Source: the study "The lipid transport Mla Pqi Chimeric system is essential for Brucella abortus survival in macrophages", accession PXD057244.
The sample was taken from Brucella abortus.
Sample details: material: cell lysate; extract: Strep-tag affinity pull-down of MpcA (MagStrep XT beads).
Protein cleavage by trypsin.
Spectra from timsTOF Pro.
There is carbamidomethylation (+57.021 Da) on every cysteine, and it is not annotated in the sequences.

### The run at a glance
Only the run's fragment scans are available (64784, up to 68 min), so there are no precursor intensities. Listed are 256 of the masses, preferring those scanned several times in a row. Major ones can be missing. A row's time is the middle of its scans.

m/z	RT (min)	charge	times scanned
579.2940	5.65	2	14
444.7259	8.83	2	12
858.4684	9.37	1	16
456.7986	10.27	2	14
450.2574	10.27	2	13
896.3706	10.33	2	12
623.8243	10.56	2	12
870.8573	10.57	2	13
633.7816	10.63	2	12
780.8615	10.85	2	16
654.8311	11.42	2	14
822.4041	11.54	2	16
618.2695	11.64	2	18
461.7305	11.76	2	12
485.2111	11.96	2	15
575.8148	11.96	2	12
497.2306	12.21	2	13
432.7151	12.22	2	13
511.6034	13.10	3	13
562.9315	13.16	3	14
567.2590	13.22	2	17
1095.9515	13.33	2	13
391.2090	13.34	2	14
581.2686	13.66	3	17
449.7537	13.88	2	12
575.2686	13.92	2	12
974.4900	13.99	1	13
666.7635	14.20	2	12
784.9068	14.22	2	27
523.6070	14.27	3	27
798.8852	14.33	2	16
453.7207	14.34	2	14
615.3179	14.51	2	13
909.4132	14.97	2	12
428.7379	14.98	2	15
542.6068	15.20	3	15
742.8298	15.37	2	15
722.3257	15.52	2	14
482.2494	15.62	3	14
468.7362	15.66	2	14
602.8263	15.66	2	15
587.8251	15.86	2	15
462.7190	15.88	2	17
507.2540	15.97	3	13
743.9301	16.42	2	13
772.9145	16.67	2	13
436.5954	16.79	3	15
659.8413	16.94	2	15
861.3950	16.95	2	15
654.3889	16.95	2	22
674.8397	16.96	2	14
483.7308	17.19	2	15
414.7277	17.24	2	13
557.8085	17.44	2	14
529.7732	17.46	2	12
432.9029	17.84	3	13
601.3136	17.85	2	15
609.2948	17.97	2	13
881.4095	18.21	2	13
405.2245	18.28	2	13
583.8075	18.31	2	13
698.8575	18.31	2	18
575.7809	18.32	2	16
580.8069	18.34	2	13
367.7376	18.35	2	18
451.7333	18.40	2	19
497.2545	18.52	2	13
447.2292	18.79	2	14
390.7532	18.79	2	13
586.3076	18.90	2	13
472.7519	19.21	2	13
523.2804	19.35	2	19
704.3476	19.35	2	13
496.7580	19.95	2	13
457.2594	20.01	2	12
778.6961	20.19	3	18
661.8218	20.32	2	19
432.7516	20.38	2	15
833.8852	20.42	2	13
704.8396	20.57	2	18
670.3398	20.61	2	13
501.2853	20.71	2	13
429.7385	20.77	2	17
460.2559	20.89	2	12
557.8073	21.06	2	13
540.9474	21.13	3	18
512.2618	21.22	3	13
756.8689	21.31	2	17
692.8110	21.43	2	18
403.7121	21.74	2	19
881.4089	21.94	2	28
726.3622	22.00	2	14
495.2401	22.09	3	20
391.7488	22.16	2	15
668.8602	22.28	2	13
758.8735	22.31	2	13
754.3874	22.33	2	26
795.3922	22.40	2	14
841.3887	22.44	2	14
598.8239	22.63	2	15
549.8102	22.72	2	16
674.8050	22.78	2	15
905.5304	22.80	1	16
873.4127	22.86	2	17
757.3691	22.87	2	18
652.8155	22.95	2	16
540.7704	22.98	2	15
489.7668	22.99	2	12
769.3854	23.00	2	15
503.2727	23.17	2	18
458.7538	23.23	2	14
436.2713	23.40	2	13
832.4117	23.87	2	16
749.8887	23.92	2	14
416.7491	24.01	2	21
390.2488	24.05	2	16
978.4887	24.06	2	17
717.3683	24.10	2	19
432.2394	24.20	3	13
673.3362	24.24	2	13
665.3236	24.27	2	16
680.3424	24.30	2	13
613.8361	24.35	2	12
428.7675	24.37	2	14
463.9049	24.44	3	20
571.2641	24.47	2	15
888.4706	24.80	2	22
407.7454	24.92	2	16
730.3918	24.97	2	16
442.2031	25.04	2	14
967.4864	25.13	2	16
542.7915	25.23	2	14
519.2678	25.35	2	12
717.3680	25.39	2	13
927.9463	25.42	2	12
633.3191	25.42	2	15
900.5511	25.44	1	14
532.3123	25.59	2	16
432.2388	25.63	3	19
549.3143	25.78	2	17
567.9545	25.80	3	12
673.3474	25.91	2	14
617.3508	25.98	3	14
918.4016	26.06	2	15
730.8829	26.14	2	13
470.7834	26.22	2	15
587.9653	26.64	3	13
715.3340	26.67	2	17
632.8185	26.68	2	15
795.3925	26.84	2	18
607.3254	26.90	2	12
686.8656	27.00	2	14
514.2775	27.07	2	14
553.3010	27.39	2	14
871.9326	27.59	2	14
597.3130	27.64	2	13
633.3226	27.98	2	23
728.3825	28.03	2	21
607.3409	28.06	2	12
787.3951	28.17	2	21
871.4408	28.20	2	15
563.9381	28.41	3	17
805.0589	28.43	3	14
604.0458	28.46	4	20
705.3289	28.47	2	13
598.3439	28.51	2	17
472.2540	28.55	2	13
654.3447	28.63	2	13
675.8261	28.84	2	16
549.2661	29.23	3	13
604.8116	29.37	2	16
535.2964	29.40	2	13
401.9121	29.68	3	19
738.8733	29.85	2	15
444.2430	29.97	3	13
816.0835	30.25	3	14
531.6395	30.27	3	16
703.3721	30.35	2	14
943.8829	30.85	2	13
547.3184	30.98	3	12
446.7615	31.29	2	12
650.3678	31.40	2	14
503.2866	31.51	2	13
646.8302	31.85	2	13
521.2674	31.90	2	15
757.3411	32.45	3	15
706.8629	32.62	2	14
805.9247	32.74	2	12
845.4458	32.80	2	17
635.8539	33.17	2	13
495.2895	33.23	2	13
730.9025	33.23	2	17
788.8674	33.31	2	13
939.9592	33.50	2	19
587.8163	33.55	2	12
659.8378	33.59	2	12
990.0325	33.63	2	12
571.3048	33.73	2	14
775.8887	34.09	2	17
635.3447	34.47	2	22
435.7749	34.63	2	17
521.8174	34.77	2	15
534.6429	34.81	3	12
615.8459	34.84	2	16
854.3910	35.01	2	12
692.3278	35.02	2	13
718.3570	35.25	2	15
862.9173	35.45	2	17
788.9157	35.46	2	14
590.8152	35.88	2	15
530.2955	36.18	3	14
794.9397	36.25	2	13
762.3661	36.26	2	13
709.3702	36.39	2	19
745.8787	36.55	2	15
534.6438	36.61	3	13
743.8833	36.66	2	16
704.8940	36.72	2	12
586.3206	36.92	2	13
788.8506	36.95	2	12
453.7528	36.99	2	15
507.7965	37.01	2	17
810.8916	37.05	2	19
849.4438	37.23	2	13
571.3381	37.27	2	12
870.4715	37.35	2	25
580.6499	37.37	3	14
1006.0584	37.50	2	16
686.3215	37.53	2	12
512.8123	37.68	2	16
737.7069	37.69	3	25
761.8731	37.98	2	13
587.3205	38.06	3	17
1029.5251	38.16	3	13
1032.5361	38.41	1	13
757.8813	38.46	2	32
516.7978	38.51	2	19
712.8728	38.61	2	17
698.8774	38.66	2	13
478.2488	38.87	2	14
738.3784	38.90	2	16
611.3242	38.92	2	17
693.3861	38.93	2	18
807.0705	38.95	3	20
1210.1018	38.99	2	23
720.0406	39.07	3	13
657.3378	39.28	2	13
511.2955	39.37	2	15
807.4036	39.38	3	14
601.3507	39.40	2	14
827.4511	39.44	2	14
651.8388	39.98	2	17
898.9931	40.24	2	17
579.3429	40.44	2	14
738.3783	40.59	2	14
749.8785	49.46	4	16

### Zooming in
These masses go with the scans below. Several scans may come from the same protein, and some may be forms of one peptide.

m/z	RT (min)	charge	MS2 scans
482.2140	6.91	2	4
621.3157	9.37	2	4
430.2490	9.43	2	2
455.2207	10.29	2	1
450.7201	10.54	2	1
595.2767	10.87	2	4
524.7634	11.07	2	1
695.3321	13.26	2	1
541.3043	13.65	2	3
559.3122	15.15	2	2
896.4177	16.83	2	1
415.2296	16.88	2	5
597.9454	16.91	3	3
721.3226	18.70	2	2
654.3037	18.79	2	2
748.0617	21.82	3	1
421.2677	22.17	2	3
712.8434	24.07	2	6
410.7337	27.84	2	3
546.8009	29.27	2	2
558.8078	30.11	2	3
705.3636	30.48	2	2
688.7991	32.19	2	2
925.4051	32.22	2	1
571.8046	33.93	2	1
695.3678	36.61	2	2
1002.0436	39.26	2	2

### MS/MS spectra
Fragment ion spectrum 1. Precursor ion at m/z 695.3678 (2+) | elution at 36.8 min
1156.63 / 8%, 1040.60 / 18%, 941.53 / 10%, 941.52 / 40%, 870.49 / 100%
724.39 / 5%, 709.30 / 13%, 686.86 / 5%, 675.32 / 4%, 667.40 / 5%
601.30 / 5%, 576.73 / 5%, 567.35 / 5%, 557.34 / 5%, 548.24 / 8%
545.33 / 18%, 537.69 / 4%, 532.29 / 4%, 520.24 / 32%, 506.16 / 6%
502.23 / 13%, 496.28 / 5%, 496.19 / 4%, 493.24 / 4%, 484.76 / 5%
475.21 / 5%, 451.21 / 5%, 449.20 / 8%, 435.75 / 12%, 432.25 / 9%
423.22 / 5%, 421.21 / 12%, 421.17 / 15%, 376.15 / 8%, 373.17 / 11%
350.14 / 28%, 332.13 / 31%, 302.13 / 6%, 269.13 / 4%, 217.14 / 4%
Fragment assignments: 870.49 is y_8, 520.24 is b_5, 332.13 is b_3-H2O, 350.14 is b_3, 545.33 is y_5, 1040.60 is y_10, 502.23 is b_5-H2O, 421.21 is a_4, 435.75 is y_8 2+, 373.17 is int. SDVA, 941.53 is y_9, 432.25 is y_4, 449.20 is b_4, 686.86 is precursor-NH3 2+, 496.28 is int. PEVLG
Best candidate: FSDVAPEVLGVEK
Conf.: strong, 90%

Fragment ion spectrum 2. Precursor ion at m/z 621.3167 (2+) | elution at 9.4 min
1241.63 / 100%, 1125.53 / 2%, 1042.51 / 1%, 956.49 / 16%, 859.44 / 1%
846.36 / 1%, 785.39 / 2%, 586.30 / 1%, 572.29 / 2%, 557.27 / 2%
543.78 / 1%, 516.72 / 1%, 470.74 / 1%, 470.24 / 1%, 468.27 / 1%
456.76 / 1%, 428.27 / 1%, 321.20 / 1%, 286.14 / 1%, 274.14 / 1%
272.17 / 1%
Fragment assignments: 1241.63 is precursor, 956.49 is y_9, 1125.53 is y_11-NH3, 785.39 is y_7-NH3, 286.14 is b_3, 470.74 is y_9-NH3 2+ M+1, 470.24 is y_9-NH3 2+, 272.17 is y_2, 428.27 is y_3, 468.27 is y_4-NH3, 859.44 is y_8
Best candidate: VGEPGTSEGRPR
Conf.: strong, 90%

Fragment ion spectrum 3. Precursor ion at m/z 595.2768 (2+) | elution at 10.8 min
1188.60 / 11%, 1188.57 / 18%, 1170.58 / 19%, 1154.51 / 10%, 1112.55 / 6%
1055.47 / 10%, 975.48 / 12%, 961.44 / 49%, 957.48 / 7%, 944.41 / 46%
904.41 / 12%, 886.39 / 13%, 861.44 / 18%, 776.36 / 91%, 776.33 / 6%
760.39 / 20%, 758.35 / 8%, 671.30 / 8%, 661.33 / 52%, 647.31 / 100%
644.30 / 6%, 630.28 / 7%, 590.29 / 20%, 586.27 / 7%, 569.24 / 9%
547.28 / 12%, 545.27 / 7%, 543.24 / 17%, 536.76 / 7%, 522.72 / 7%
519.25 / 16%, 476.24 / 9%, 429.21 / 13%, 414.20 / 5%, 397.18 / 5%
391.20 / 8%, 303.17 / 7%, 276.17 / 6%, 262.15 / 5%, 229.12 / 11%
Fragment assignments: 647.31 is y_6, 776.36 is y_7, 961.44 is y_9, 944.41 is y_9-NH3, 590.29 is y_5, 543.24 is b_5, 519.25 is y_4, 886.39 is y_8-H2O, 904.41 is y_8, 229.12 is b_2, 391.20 is y_3, 671.30 is b_7, 758.35 is y_7-H2O, 586.27 is precursor-H2O 2+, 630.28 is y_6-NH3, 414.20 is b_4, 262.15 is y_2, 397.18 is b_4-NH3
Best candidate: DLGQEGAQESR
Conf.: very strong, 99%
Probable second peptide in the scan: VNNTVNAAETR, charge 2, m/z 594.80; its peaks: 429.21 is b_4, 547.28 is y_5, 661.33 is y_6, 760.39 is y_7, 861.44 is y_8, 975.48 is y_9

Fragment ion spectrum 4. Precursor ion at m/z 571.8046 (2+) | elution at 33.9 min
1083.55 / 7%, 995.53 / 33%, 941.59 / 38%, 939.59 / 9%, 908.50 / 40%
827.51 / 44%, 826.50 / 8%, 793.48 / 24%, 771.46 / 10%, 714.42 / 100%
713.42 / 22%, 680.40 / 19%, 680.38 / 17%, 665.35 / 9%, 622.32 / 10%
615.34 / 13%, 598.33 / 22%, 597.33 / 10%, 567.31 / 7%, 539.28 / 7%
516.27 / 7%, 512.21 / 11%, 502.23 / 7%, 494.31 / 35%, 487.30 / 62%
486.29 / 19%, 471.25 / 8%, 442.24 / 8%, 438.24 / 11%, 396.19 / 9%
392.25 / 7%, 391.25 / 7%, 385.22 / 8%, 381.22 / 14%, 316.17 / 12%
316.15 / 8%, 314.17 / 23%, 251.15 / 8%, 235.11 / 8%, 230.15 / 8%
Fragment assignments: 908.50 is y_7, 494.31 is y_4, 995.53 is y_8, 793.48 is y_6, 680.40 is y_5, 381.22 is y_3, 316.15 is int. SDL, 235.11 is b_2
Best candidate: FSDLWLHPK
Conf.: very strong, 99%

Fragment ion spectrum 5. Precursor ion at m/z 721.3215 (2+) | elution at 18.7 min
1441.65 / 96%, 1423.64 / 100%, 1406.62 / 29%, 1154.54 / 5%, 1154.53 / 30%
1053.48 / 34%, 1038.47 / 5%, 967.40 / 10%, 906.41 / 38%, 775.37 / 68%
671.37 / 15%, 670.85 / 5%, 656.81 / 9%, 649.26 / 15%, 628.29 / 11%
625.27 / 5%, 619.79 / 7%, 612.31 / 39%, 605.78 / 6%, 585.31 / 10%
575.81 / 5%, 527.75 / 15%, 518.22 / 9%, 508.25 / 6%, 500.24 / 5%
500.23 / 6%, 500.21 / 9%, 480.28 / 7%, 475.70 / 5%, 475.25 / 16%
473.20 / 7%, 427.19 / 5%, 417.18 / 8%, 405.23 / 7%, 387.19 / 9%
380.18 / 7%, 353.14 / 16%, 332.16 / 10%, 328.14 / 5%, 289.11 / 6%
Fragment assignments: 1441.65 is precursor, 775.37 is y_6, 612.31 is y_5, 906.41 is y_7, 1053.48 is y_8, 1154.53 is y_9, 475.25 is y_4, 649.26 is b_6-H2O, 628.29 is y_10 2+, 967.40 is b_8, 656.81 is y_11 2+, 387.19 is y_3-NH3, 518.22 is b_5-H2O, 619.79 is y_10-NH3 2+, 500.23 is int. YHAQ
Best candidate: EGTTFMYHAQEK
Conf.: very strong, 99%

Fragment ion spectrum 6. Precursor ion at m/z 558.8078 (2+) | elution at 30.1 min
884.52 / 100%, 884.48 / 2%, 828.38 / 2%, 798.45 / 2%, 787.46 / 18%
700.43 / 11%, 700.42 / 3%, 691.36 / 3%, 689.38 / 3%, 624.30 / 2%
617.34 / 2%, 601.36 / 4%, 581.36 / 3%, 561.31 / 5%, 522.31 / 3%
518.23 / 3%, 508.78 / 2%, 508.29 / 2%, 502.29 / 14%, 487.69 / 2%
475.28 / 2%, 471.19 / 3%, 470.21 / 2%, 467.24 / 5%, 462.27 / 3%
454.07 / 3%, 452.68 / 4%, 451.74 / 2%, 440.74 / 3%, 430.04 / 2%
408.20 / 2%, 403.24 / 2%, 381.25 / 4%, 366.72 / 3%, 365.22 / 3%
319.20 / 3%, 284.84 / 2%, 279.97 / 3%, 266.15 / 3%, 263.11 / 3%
Fragment assignments: 884.52 is y_8, 787.46 is y_7, 502.29 is y_4, 700.43 is y_6, 601.36 is y_5, 581.36 is int. PSVVVV
Best candidate: TMPSVVVVER
Conf.: very strong, 99%

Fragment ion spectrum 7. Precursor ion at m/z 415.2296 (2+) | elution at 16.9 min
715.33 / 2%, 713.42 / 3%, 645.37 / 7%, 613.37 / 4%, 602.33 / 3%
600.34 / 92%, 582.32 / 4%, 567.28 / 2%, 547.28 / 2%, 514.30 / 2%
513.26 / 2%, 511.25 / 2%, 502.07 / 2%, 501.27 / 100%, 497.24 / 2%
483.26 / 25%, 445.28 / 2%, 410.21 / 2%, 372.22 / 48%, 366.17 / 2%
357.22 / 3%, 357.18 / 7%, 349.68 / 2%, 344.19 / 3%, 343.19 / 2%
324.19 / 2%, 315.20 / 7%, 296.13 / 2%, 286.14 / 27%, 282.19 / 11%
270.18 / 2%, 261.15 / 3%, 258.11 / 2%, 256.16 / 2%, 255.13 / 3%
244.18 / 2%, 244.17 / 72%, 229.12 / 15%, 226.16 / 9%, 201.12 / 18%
Fragment assignments: none
Best candidate: no reliable match

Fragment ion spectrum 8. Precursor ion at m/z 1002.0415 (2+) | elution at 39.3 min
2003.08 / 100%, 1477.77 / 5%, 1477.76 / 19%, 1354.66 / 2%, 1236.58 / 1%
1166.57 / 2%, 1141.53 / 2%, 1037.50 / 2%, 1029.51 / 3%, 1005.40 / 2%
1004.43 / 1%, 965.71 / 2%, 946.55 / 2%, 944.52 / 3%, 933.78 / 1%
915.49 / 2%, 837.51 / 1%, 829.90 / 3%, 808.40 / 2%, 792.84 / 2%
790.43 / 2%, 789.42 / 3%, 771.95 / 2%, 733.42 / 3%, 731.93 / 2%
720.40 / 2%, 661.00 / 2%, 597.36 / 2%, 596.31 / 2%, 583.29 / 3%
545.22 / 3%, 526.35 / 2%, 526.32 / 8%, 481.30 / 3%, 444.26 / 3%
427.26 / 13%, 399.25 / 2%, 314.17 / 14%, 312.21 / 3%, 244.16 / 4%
Fragment assignments: 2003.08 is precursor, 314.17 is b_3, 427.26 is b_4, 526.32 is b_5, 1477.77 is y_14, 244.16 is y_2, 1029.51 is y_10, 944.52 is y_18 2+, 1166.57 is y_11, 837.51 is b_8
Best candidate: DVVLVPTLHDTAGELAQPK
Conf.: strong, 90%

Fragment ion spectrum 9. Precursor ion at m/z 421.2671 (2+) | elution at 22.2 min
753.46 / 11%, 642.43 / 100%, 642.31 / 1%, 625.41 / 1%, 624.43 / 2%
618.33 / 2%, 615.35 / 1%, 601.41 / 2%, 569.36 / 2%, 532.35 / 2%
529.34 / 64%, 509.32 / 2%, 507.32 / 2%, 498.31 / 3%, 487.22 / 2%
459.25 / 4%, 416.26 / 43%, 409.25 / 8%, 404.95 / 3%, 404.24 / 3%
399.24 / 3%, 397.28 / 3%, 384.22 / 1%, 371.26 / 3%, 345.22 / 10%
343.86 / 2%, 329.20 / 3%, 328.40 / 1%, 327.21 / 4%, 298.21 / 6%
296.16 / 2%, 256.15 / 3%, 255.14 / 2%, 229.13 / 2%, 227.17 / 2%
Fragment assignments: 642.43 is y_6, 529.34 is y_5, 416.26 is y_4, 753.46 is y_7-NH3, 345.22 is y_3, 409.25 is b_4-NH3, 397.28 is int. IIAV, 399.24 is y_4-NH3, 227.17 is int. II, 229.13 is y_2-NH3, 296.16 is b_3-NH3, 625.41 is y_6-NH3
Best candidate: AQIIAVAR
Conf.: very strong, 99%

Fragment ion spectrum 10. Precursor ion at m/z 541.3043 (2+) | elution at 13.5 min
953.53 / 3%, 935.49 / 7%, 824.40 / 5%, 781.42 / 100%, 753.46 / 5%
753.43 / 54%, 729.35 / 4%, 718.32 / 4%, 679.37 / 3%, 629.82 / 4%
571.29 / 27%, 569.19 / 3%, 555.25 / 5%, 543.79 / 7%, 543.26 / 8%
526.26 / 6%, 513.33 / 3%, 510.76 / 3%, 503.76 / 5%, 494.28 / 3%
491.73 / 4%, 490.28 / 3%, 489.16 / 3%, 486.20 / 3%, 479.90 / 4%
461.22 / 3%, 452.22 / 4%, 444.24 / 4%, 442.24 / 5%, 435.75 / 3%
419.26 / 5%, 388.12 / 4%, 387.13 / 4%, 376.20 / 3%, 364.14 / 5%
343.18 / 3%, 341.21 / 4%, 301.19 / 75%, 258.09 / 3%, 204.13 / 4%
Fragment assignments: 781.42 is b_7, 301.19 is y_3, 753.43 is a_7, 571.29 is b_5, 935.49 is b_9, 442.24 is b_4, 204.13 is y_2, 343.18 is b_3
Best candidate: RGEVEPIPGK
Conf.: very strong, 99%

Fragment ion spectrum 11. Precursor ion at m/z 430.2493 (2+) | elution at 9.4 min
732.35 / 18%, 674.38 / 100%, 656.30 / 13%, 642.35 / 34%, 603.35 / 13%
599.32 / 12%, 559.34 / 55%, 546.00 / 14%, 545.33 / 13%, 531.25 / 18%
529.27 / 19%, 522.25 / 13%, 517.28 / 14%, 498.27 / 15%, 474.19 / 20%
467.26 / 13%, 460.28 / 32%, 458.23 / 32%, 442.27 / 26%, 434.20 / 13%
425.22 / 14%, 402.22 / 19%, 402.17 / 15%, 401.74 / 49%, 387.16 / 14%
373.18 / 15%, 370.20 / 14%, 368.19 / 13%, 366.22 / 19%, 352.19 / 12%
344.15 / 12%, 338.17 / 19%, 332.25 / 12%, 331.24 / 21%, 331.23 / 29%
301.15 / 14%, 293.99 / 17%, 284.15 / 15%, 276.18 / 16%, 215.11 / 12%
Fragment assignments: 674.38 is y_6, 559.34 is y_5, 401.74 is y_7 2+, 642.35 is b_6, 460.28 is y_4, 442.27 is y_4-H2O, 331.24 is y_3, 529.27 is b_5, 301.15 is b_3, 344.15 is int. DVE
Best candidate: GKDVELAK
Conf.: very strong, 99%

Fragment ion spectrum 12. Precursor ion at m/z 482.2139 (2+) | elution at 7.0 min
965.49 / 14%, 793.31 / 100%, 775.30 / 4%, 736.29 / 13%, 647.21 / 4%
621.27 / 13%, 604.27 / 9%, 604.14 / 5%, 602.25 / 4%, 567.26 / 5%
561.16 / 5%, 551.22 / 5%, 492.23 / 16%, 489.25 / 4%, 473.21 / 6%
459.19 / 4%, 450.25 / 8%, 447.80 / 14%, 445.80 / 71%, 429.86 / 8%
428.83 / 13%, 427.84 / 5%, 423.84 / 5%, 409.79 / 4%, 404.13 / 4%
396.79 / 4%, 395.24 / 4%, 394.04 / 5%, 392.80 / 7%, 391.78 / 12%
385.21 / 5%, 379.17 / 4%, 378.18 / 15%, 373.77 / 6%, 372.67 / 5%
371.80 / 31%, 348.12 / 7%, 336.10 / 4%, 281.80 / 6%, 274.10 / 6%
Fragment assignments: 793.31 is y_7, 492.23 is y_4, 378.18 is y_3, 621.27 is y_5, 736.29 is y_6, 473.21 is precursor-H2O 2+, 775.30 is y_7-H2O, 404.13 is int. ENC
Best candidate: GLGDENCAK
Conf.: very strong, 99%

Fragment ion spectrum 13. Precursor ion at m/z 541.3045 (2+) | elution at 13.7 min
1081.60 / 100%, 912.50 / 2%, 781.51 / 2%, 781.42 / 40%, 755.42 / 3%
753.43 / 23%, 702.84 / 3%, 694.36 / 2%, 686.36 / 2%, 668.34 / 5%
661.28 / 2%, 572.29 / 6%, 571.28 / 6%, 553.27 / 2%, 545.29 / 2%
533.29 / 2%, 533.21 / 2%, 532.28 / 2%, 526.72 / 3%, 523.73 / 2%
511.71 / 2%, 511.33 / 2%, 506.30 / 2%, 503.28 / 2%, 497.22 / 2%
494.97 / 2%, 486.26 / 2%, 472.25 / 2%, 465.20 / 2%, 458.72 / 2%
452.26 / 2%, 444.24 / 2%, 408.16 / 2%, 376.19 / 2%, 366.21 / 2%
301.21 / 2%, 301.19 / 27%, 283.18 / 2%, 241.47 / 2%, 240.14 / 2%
The same precursor as scan 10 and at about the same time. Shared peaks include scan 10's b_5, b_7 and y_3.
Fragment assignments: 1081.60 is precursor, 781.42 is b_7, 301.19 is y_3, 753.43 is a_7, 571.28 is b_5, 668.34 is b_6, 553.27 is b_5-H2O, 283.18 is y_3-H2O, 511.33 is y_5
Best candidate: RGEVEPIPGK
Conf.: strong, 90%

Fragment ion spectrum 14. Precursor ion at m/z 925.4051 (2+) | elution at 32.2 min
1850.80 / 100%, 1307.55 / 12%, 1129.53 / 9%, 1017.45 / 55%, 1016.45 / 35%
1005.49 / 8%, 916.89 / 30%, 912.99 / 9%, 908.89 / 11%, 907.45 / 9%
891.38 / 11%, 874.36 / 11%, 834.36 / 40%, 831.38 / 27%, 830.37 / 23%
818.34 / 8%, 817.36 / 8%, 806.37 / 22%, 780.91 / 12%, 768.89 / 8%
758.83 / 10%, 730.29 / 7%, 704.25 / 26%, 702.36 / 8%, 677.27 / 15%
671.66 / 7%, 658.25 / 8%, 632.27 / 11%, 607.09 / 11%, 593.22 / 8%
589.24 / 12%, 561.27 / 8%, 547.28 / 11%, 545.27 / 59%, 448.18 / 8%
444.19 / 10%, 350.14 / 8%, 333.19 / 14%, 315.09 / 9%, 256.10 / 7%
Fragment assignments: 545.27 is y_4, 834.36 is b_8, 1016.45 is y_9, 916.89 is precursor-NH3 2+, 704.25 is b_7-NH3, 830.37 is y_7, 806.37 is a_8, 333.19 is y_2, 891.38 is b_9, 874.36 is b_9-NH3, 1129.53 is y_10, 448.18 is int. FADN, 350.14 is int. SDF, 256.10 is b_3-H2O
Best candidate: ASDFADNLGEGNNPDWK
Conf.: strong, 90%

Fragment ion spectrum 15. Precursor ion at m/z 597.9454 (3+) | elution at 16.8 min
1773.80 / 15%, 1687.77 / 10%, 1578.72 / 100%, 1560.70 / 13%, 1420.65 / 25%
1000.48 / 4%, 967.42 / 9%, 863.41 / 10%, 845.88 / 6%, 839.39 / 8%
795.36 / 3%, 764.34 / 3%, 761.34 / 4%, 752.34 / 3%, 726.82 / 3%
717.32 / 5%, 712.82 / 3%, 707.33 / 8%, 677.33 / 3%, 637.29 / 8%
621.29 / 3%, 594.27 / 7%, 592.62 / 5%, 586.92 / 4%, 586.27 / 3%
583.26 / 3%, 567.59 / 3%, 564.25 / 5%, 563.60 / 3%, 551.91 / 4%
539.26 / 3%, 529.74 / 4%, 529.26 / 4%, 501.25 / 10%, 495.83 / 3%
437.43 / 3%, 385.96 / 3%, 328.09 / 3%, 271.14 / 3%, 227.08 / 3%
Fragment assignments: 1578.72 is y_15, 1420.65 is y_13, 1560.70 is y_15-H2O, 501.25 is b_5-H2O, 863.41 is y_8, 707.33 is y_6, 839.39 is y_16 2+, 637.29 is y_12 2+, 717.32 is b_7-H2O, 1000.48 is y_9, 529.26 is y_10 2+, 761.34 is y_14 2+, 752.34 is y_14-H2O 2+, 271.14 is b_3
Best candidate: NVGTFSEGHGVTTNESR
Conf.: very strong, 99%

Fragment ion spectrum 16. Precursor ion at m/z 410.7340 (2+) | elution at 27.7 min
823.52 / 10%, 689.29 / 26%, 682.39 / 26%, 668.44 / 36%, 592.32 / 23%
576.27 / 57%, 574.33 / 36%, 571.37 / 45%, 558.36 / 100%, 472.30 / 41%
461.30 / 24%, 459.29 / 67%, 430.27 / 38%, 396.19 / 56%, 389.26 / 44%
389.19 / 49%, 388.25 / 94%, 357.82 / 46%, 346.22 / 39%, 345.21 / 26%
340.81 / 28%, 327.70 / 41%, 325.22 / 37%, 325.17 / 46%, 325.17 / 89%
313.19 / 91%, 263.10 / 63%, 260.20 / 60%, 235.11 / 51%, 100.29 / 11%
Fragment assignments: 558.36 is y_6, 388.25 is y_4, 313.19 is int. AGAL, 459.29 is y_5, 263.10 is b_2, 260.20 is y_2, 235.11 is a_2
Best candidate: DFVAGALK
Conf.: very strong, 99%

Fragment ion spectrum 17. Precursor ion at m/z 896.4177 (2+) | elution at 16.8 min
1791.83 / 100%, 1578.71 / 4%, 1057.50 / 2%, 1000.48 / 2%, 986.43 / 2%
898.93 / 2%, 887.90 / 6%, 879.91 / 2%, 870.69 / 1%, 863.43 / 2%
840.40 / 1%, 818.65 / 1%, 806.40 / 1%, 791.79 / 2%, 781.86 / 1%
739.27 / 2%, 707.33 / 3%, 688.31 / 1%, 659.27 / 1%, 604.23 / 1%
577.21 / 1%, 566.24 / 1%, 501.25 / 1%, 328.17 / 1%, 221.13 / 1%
Same neutral mass as scan 15, in a different charge state and at about the same time. The peaks in common include that scan's y_6, y_8, y_9 and y_15.
Fragment assignments: 1791.83 is precursor, 887.90 is precursor-NH3 2+, 1578.71 is y_15, 707.33 is y_6, 1000.48 is y_9, 1057.50 is y_10, 986.43 is b_10, 863.43 is y_8, 806.40 is y_7, 501.25 is b_5-H2O
Best candidate: NVGTFSEGHGVTTNESR
Conf.: strong, 90%

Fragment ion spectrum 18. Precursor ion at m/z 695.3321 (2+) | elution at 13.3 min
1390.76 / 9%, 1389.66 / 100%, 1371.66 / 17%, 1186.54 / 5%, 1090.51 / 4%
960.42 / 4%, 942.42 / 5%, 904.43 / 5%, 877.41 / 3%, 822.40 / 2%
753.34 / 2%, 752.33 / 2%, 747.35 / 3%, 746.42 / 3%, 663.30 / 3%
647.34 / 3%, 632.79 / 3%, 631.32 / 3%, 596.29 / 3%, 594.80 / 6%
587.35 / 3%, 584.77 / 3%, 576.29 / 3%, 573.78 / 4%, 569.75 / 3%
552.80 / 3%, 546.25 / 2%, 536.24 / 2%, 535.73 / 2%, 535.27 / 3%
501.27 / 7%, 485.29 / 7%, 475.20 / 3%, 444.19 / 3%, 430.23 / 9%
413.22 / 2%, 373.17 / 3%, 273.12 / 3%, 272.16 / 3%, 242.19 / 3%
Fragment assignments: 1389.66 is precursor, 430.23 is y_4, 501.27 is y_5, 942.42 is b_8-H2O, 904.43 is y_8, 1186.54 is b_10, 1090.51 is y_9, 960.42 is b_8, 272.16 is a_3, 584.77 is b_10-H2O 2+, 752.33 is b_6
Best candidate: EAVWHEHAPEGK
Conf.: very strong, 99%

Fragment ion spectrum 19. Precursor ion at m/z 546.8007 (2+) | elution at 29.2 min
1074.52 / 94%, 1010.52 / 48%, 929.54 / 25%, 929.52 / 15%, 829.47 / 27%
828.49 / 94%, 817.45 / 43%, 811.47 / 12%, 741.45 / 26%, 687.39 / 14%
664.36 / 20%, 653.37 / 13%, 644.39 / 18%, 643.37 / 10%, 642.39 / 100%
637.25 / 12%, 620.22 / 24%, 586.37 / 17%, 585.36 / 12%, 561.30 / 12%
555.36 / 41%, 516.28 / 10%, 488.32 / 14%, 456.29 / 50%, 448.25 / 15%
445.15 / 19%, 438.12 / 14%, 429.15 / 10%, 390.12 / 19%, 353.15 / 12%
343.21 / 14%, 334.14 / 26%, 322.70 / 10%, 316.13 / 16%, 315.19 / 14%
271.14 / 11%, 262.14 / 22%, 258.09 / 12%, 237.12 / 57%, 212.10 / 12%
Fragment assignments: 642.39 is y_6, 828.49 is y_8, 237.12 is a_2, 741.45 is y_7, 334.14 is b_3-H2O, 929.54 is y_9, 262.14 is y_2, 585.36 is y_5
Best candidate: YTSVGPLLDK
Conf.: very strong, 99%
Probable second peptide in the scan: QM[Oxidation]MMVLAPR, charge 2, m/z 546.77; its peaks: 343.21 is y_3, 456.29 is y_4, 555.36 is y_5, 637.25 is b_5, 817.45 is y_7

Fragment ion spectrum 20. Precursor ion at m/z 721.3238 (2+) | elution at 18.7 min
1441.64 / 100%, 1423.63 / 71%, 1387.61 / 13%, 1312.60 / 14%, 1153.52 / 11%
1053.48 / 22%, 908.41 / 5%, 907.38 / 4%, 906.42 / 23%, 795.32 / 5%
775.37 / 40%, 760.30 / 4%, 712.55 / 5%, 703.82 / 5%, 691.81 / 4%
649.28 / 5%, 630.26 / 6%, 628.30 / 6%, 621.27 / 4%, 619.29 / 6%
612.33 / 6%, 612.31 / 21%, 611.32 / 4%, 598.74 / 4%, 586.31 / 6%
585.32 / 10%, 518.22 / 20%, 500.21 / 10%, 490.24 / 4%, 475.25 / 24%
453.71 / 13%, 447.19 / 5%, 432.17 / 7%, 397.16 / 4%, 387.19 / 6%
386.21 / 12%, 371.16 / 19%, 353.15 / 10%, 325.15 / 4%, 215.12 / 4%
Same precursor as scan 5 and at about the same time. The peaks in common include scan 5's y_4, y_5, y_6, y_7, y_8 and y_10 2+.
Fragment assignments: 1441.64 is precursor, 775.37 is y_6, 475.25 is y_4, 906.42 is y_7, 1053.48 is y_8, 612.31 is y_5, 518.22 is b_5-H2O, 371.16 is b_4-H2O, 1312.60 is y_11, 453.71 is y_7 2+, 386.21 is y_3-H2O, 432.17 is int. MYH, 628.30 is y_10 2+, 619.29 is y_10-H2O 2+, 387.19 is y_3-NH3
Best candidate: EGTTFMYHAQEK
Conf.: very strong, 99%

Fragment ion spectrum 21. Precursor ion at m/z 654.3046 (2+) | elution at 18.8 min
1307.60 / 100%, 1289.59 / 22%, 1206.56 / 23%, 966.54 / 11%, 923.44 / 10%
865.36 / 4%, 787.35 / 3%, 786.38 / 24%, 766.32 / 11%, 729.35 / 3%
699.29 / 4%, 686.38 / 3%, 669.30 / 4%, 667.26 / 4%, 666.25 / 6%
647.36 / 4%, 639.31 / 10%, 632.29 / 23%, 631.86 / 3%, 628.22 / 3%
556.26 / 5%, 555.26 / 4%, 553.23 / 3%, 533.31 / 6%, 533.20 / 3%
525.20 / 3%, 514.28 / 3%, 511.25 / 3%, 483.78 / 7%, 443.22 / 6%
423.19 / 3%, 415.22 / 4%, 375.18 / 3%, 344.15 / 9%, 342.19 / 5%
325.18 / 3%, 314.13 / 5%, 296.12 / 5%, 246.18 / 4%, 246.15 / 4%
Fragment assignments: 1307.60 is precursor, 786.38 is y_6, 1206.56 is y_10, 923.44 is y_7, 639.31 is y_5, 314.13 is b_3, 296.12 is b_3-H2O, 669.30 is b_6, 555.26 is y_9 2+, 246.15 is y_2
Best candidate: TPDAHFYTEAR
Conf.: very strong, 99%

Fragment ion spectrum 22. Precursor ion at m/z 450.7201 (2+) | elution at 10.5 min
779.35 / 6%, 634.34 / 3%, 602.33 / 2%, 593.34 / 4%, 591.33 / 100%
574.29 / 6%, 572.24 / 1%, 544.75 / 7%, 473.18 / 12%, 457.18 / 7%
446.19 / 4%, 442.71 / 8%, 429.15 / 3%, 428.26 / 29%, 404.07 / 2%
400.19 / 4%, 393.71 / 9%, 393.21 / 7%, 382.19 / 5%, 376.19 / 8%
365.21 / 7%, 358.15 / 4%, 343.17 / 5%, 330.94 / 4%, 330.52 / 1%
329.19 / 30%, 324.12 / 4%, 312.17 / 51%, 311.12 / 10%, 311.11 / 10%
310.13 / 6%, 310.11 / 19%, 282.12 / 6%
Fragment assignments: 591.33 is y_5, 312.17 is y_3-NH3, 329.19 is y_3, 428.26 is y_4, 310.11 is b_3, 473.18 is b_4, 393.21 is y_7 2+, 574.29 is y_5-NH3, 282.12 is a_3, 358.15 is int. GHY, 572.24 is b_5
Best candidate: DGHYVPGR
Conf.: very strong, 99%

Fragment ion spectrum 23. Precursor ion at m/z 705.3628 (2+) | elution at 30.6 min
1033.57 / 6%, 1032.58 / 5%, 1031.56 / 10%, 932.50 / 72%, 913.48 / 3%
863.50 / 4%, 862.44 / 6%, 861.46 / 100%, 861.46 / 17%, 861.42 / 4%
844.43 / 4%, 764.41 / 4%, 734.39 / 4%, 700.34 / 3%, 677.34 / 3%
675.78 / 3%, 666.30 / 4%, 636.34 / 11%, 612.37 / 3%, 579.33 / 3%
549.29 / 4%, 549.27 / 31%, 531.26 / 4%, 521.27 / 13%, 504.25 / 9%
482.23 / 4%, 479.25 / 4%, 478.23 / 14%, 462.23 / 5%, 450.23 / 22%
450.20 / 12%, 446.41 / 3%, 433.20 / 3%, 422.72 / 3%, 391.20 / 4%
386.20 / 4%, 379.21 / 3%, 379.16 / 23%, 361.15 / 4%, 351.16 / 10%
Fragment assignments: 861.46 is y_8, 932.50 is y_9, 549.27 is b_6, 379.16 is b_4, 450.23 is a_5, 478.23 is b_5, 521.27 is a_6, 636.34 is y_6, 1031.56 is y_10, 351.16 is a_4, 391.20 is int. GAYV, 764.41 is y_7, 844.43 is y_8-NH3, 386.20 is int. QGSI, 361.15 is b_4-H2O, 579.33 is y_5, 379.21 is y_3, 422.72 is y_8-NH3 2+
Best candidate: SGAYVAPQGSIGFR
Conf.: very strong, 99%

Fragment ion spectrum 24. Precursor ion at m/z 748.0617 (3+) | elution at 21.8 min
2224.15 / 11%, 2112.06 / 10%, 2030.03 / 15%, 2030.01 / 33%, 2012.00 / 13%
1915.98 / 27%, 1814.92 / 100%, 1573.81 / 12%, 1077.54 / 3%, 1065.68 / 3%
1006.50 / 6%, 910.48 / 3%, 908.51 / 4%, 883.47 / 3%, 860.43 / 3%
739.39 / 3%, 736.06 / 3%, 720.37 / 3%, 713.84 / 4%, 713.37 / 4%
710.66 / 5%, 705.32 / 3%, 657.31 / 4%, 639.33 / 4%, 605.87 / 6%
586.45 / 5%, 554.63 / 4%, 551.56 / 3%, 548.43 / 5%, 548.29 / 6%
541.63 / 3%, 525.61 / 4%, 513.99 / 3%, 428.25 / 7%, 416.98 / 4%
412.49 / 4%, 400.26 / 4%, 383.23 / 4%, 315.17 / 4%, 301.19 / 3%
Fragment assignments: 1814.92 is y_18, 2030.01 is y_20, 1915.98 is y_19, 2012.00 is y_20-H2O, 1573.81 is y_15, 2112.06 is y_21-NH3, 428.25 is b_4, 1006.50 is y_20-H2O 2+, 400.26 is a_4, 315.17 is int. VNT, 713.37 is y_6, 639.33 is y_19 3+, 1077.54 is y_10, 883.47 is y_8
Best candidate: IVNTPGSPLTGQHGGIHNSVTR
Conf.: strong, 90%

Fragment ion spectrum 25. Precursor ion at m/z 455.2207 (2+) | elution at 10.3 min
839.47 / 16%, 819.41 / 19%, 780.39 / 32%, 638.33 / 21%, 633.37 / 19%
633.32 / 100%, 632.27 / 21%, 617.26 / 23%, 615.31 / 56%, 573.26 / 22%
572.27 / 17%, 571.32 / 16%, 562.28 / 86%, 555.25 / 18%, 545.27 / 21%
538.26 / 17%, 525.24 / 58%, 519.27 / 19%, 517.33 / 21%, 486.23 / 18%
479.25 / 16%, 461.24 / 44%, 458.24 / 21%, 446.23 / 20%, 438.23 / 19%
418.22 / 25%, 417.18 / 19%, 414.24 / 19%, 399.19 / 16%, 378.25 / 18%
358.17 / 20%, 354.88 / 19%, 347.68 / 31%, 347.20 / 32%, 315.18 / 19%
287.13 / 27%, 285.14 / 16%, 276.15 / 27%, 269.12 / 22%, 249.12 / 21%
Fragment assignments: 633.32 is y_6, 562.28 is y_5, 615.31 is y_6-H2O, 461.24 is y_4, 780.39 is y_7, 276.15 is y_2, 287.13 is int. ATN, 269.12 is int. ATN-H2O, 249.12 is a_2, 358.17 is int. ATNA
Best candidate: EFATNAEK
Conf.: very strong, 99%

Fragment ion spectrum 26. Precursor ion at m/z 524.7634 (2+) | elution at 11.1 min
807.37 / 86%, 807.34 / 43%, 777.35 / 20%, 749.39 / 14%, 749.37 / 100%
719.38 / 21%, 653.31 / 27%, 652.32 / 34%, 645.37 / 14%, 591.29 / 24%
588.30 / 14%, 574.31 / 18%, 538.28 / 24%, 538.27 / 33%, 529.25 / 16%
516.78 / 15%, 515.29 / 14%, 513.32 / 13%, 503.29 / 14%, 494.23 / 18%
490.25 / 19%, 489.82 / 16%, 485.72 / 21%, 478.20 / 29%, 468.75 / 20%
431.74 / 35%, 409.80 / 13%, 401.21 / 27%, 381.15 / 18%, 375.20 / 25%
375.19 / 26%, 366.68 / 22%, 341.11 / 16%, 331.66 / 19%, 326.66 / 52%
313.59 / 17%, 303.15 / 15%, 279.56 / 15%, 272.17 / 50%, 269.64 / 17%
Fragment assignments: 749.37 is y_6, 326.66 is y_5 2+, 272.17 is y_2, 431.74 is y_7 2+, 652.32 is y_5, 538.27 is y_4, 478.20 is int. PNHE, 401.21 is y_3, 375.19 is y_6 2+, 366.68 is y_6-NH3 2+, 777.35 is b_7, 381.15 is int. NHE, 494.23 is b_5-NH3, 269.64 is y_4 2+
Best candidate: ADLPNHEPR
Conf.: very strong, 99%

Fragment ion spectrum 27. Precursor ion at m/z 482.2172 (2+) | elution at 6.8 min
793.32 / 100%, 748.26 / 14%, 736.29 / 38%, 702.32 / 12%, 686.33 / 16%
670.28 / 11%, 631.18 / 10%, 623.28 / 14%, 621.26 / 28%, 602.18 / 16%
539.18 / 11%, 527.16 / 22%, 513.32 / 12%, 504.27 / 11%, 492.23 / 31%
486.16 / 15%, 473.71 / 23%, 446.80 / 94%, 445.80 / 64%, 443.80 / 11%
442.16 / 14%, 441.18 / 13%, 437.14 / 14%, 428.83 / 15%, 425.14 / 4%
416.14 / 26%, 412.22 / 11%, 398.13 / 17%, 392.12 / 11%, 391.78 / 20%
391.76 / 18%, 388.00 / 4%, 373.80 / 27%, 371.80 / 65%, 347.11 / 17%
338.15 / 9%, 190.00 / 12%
Same precursor as scan 12 and at about the same time. The peaks in common include that scan's y_4, y_5, y_6 and y_7.
Fragment assignments: 793.32 is y_7, 736.29 is y_6, 492.23 is y_4, 621.26 is y_5, 416.14 is int. GDEN, 473.71 is precursor-NH3 2+
Best candidate: GLGDENCAK
Conf.: very strong, 99%

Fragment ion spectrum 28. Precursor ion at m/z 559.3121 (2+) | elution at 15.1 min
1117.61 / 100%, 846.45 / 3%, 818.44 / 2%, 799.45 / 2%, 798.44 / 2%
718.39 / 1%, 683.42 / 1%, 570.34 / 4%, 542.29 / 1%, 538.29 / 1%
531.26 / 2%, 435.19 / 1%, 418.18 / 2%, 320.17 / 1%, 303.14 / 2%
Fragment assignments: 1117.61 is precursor, 570.34 is y_5, 846.45 is b_7, 798.44 is y_7, 303.14 is b_2-NH3, 531.26 is b_4-NH3, 418.18 is b_3-NH3, 435.19 is b_3, 683.42 is y_6, 718.39 is b_6, 320.17 is b_2
Best candidate: YRDIVAQPR
Conf.: very strong, 99%

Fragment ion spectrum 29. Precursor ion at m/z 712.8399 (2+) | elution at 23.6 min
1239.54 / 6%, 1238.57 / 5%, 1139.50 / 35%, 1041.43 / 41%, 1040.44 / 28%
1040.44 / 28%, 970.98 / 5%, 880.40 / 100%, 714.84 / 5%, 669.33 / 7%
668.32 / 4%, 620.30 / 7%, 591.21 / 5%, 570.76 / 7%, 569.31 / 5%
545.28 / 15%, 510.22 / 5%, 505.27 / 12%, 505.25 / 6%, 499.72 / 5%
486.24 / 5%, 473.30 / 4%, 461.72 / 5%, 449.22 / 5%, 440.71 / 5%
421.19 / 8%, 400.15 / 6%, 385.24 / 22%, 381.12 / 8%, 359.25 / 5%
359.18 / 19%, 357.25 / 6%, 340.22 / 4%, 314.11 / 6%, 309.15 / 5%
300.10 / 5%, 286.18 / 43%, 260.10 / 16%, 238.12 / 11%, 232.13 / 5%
Fragment assignments: 880.40 is y_8, 286.18 is b_3, 1139.50 is y_10, 1040.44 is y_9, 385.24 is b_4, 359.18 is int. VVC, 545.28 is b_5, 505.27 is y_5, 669.33 is y_12 2+, 1238.57 is y_11, 440.71 is y_8 2+, 668.32 is y_6
Best candidate: SVVVCPDYSEAAK
Conf.: very strong, 99%

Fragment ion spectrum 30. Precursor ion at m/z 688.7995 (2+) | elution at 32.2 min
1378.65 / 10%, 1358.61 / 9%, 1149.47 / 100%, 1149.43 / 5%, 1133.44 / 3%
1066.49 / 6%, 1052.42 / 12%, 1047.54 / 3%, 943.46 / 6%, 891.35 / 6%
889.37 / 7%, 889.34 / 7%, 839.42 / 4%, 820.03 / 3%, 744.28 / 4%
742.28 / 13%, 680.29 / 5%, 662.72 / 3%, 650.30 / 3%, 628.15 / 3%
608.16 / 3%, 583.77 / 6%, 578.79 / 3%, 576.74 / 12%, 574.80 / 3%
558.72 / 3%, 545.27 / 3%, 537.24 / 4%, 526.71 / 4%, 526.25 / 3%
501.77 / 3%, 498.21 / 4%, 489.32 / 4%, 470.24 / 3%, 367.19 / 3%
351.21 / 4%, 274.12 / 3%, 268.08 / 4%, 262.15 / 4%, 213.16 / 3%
Fragment assignments: 1149.47 is y_8, 742.28 is y_5, 1052.42 is y_7, 889.34 is y_6, 680.29 is precursor-NH3 2+, 537.24 is int. PYFE, 498.21 is y_3, 526.71 is y_7 2+, 470.24 is b_4-H2O
Best candidate: QVPYFEDYCR
Conf.: very strong, 99%

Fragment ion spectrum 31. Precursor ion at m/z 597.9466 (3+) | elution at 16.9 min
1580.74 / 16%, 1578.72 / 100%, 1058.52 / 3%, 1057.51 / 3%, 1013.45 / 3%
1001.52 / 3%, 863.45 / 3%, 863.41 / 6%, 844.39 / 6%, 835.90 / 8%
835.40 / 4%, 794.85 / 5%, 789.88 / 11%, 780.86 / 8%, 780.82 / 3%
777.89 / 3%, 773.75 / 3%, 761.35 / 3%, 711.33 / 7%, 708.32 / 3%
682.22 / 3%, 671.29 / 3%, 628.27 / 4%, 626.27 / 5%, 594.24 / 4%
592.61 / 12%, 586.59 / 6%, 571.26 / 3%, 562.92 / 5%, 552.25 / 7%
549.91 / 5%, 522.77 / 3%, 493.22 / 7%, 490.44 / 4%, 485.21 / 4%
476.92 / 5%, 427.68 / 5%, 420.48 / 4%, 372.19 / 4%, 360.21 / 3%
Same neutral mass as scan 17, in a different charge state and at about the same time. The peaks in common include scan 17's y_8, y_10 and y_15.
Fragment assignments: 1578.72 is y_15, 780.86 is y_15-H2O 2+, 863.41 is y_8, 485.21 is b_10-NH3 2+, 372.19 is b_4, 1058.52 is y_10 M+1, 1057.51 is y_10, 761.35 is y_14 2+
Best candidate: NVGTFSEGHGVTTNESR
Conf.: strong, 90%

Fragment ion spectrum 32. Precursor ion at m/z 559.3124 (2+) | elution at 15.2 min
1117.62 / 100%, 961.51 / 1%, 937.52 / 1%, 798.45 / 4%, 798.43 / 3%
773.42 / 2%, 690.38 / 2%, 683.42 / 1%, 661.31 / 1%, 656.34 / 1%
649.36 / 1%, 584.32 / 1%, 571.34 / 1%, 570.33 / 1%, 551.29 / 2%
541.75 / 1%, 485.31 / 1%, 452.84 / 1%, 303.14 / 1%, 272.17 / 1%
Same precursor as scan 28 and at about the same time. Shared peaks include that scan's y_5, y_6 and y_7.
Fragment assignments: 1117.62 is precursor, 798.45 is y_7, 272.17 is y_2, 683.42 is y_6, 303.14 is b_2-NH3, 570.33 is y_5, 937.52 is y_8-NH3
Best candidate: YRDIVAQPR
Conf.: strong, 90%

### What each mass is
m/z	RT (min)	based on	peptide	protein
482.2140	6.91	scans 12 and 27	GLGDENCAK	narG
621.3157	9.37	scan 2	VGEPGTSEGRPR	narG
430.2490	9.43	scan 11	GKDVELAK	narG
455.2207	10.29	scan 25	EFATNAEK	narG
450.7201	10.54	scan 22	DGHYVPGR	narG
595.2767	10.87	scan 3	DLGQEGAQESR	narG
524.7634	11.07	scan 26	ADLPNHEPR	narG
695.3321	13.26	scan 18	EAVWHEHAPEGK	narG
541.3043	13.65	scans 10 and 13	RGEVEPIPGK	narG
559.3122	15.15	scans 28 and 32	YRDIVAQPR	narG
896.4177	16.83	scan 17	NVGTFSEGHGVTTNESR	narG
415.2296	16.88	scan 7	unlabelled	-
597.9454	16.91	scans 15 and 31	NVGTFSEGHGVTTNESR	narG
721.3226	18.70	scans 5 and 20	EGTTFMYHAQEK	narG
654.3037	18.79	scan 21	TPDAHFYTEAR	narG
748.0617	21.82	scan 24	IVNTPGSPLTGQHGGIHNSVTR	narG
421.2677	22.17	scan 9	AQIIAVAR	narG
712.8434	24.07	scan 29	SVVVCPDYSEAAK	narG
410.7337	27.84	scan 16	DFVAGALK	narG
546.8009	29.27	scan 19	YTSVGPLLDK	narG
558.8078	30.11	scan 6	TMPSVVVVER	narG
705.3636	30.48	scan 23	SGAYVAPQGSIGFR	narG
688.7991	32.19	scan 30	QVPYFEDYCR	narG
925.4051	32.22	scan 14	ASDFADNLGEGNNPDWK	narG
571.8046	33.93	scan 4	FSDLWLHPK	narG
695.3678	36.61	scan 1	FSDVAPEVLGVEK	narG
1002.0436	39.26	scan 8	DVVLVPTLHDTAGELAQPK	narG

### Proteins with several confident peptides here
- Scans 1, 2, 3, 4, 5, 6, 8, 9, 10, 11, 12, 13, 14, 15, 16, 17, 18, 19, 20, 21, 22, 23, 24, 25, 26, 27, 28, 29, 30, 31 and 32: 25 peptides of nitrate reductase (quinone) (narG, Q577B4). These scans cover residues 15-31, 84-92, 262-272, 278-299, 323-332, 347-354, 358-374, 382-395, 411-418, 488-496, 518-533, 683-690, 744-766, 835-866, 873-892, 901-910, 936-947, 999-1007 and 1159-1192 of its 1244 residues.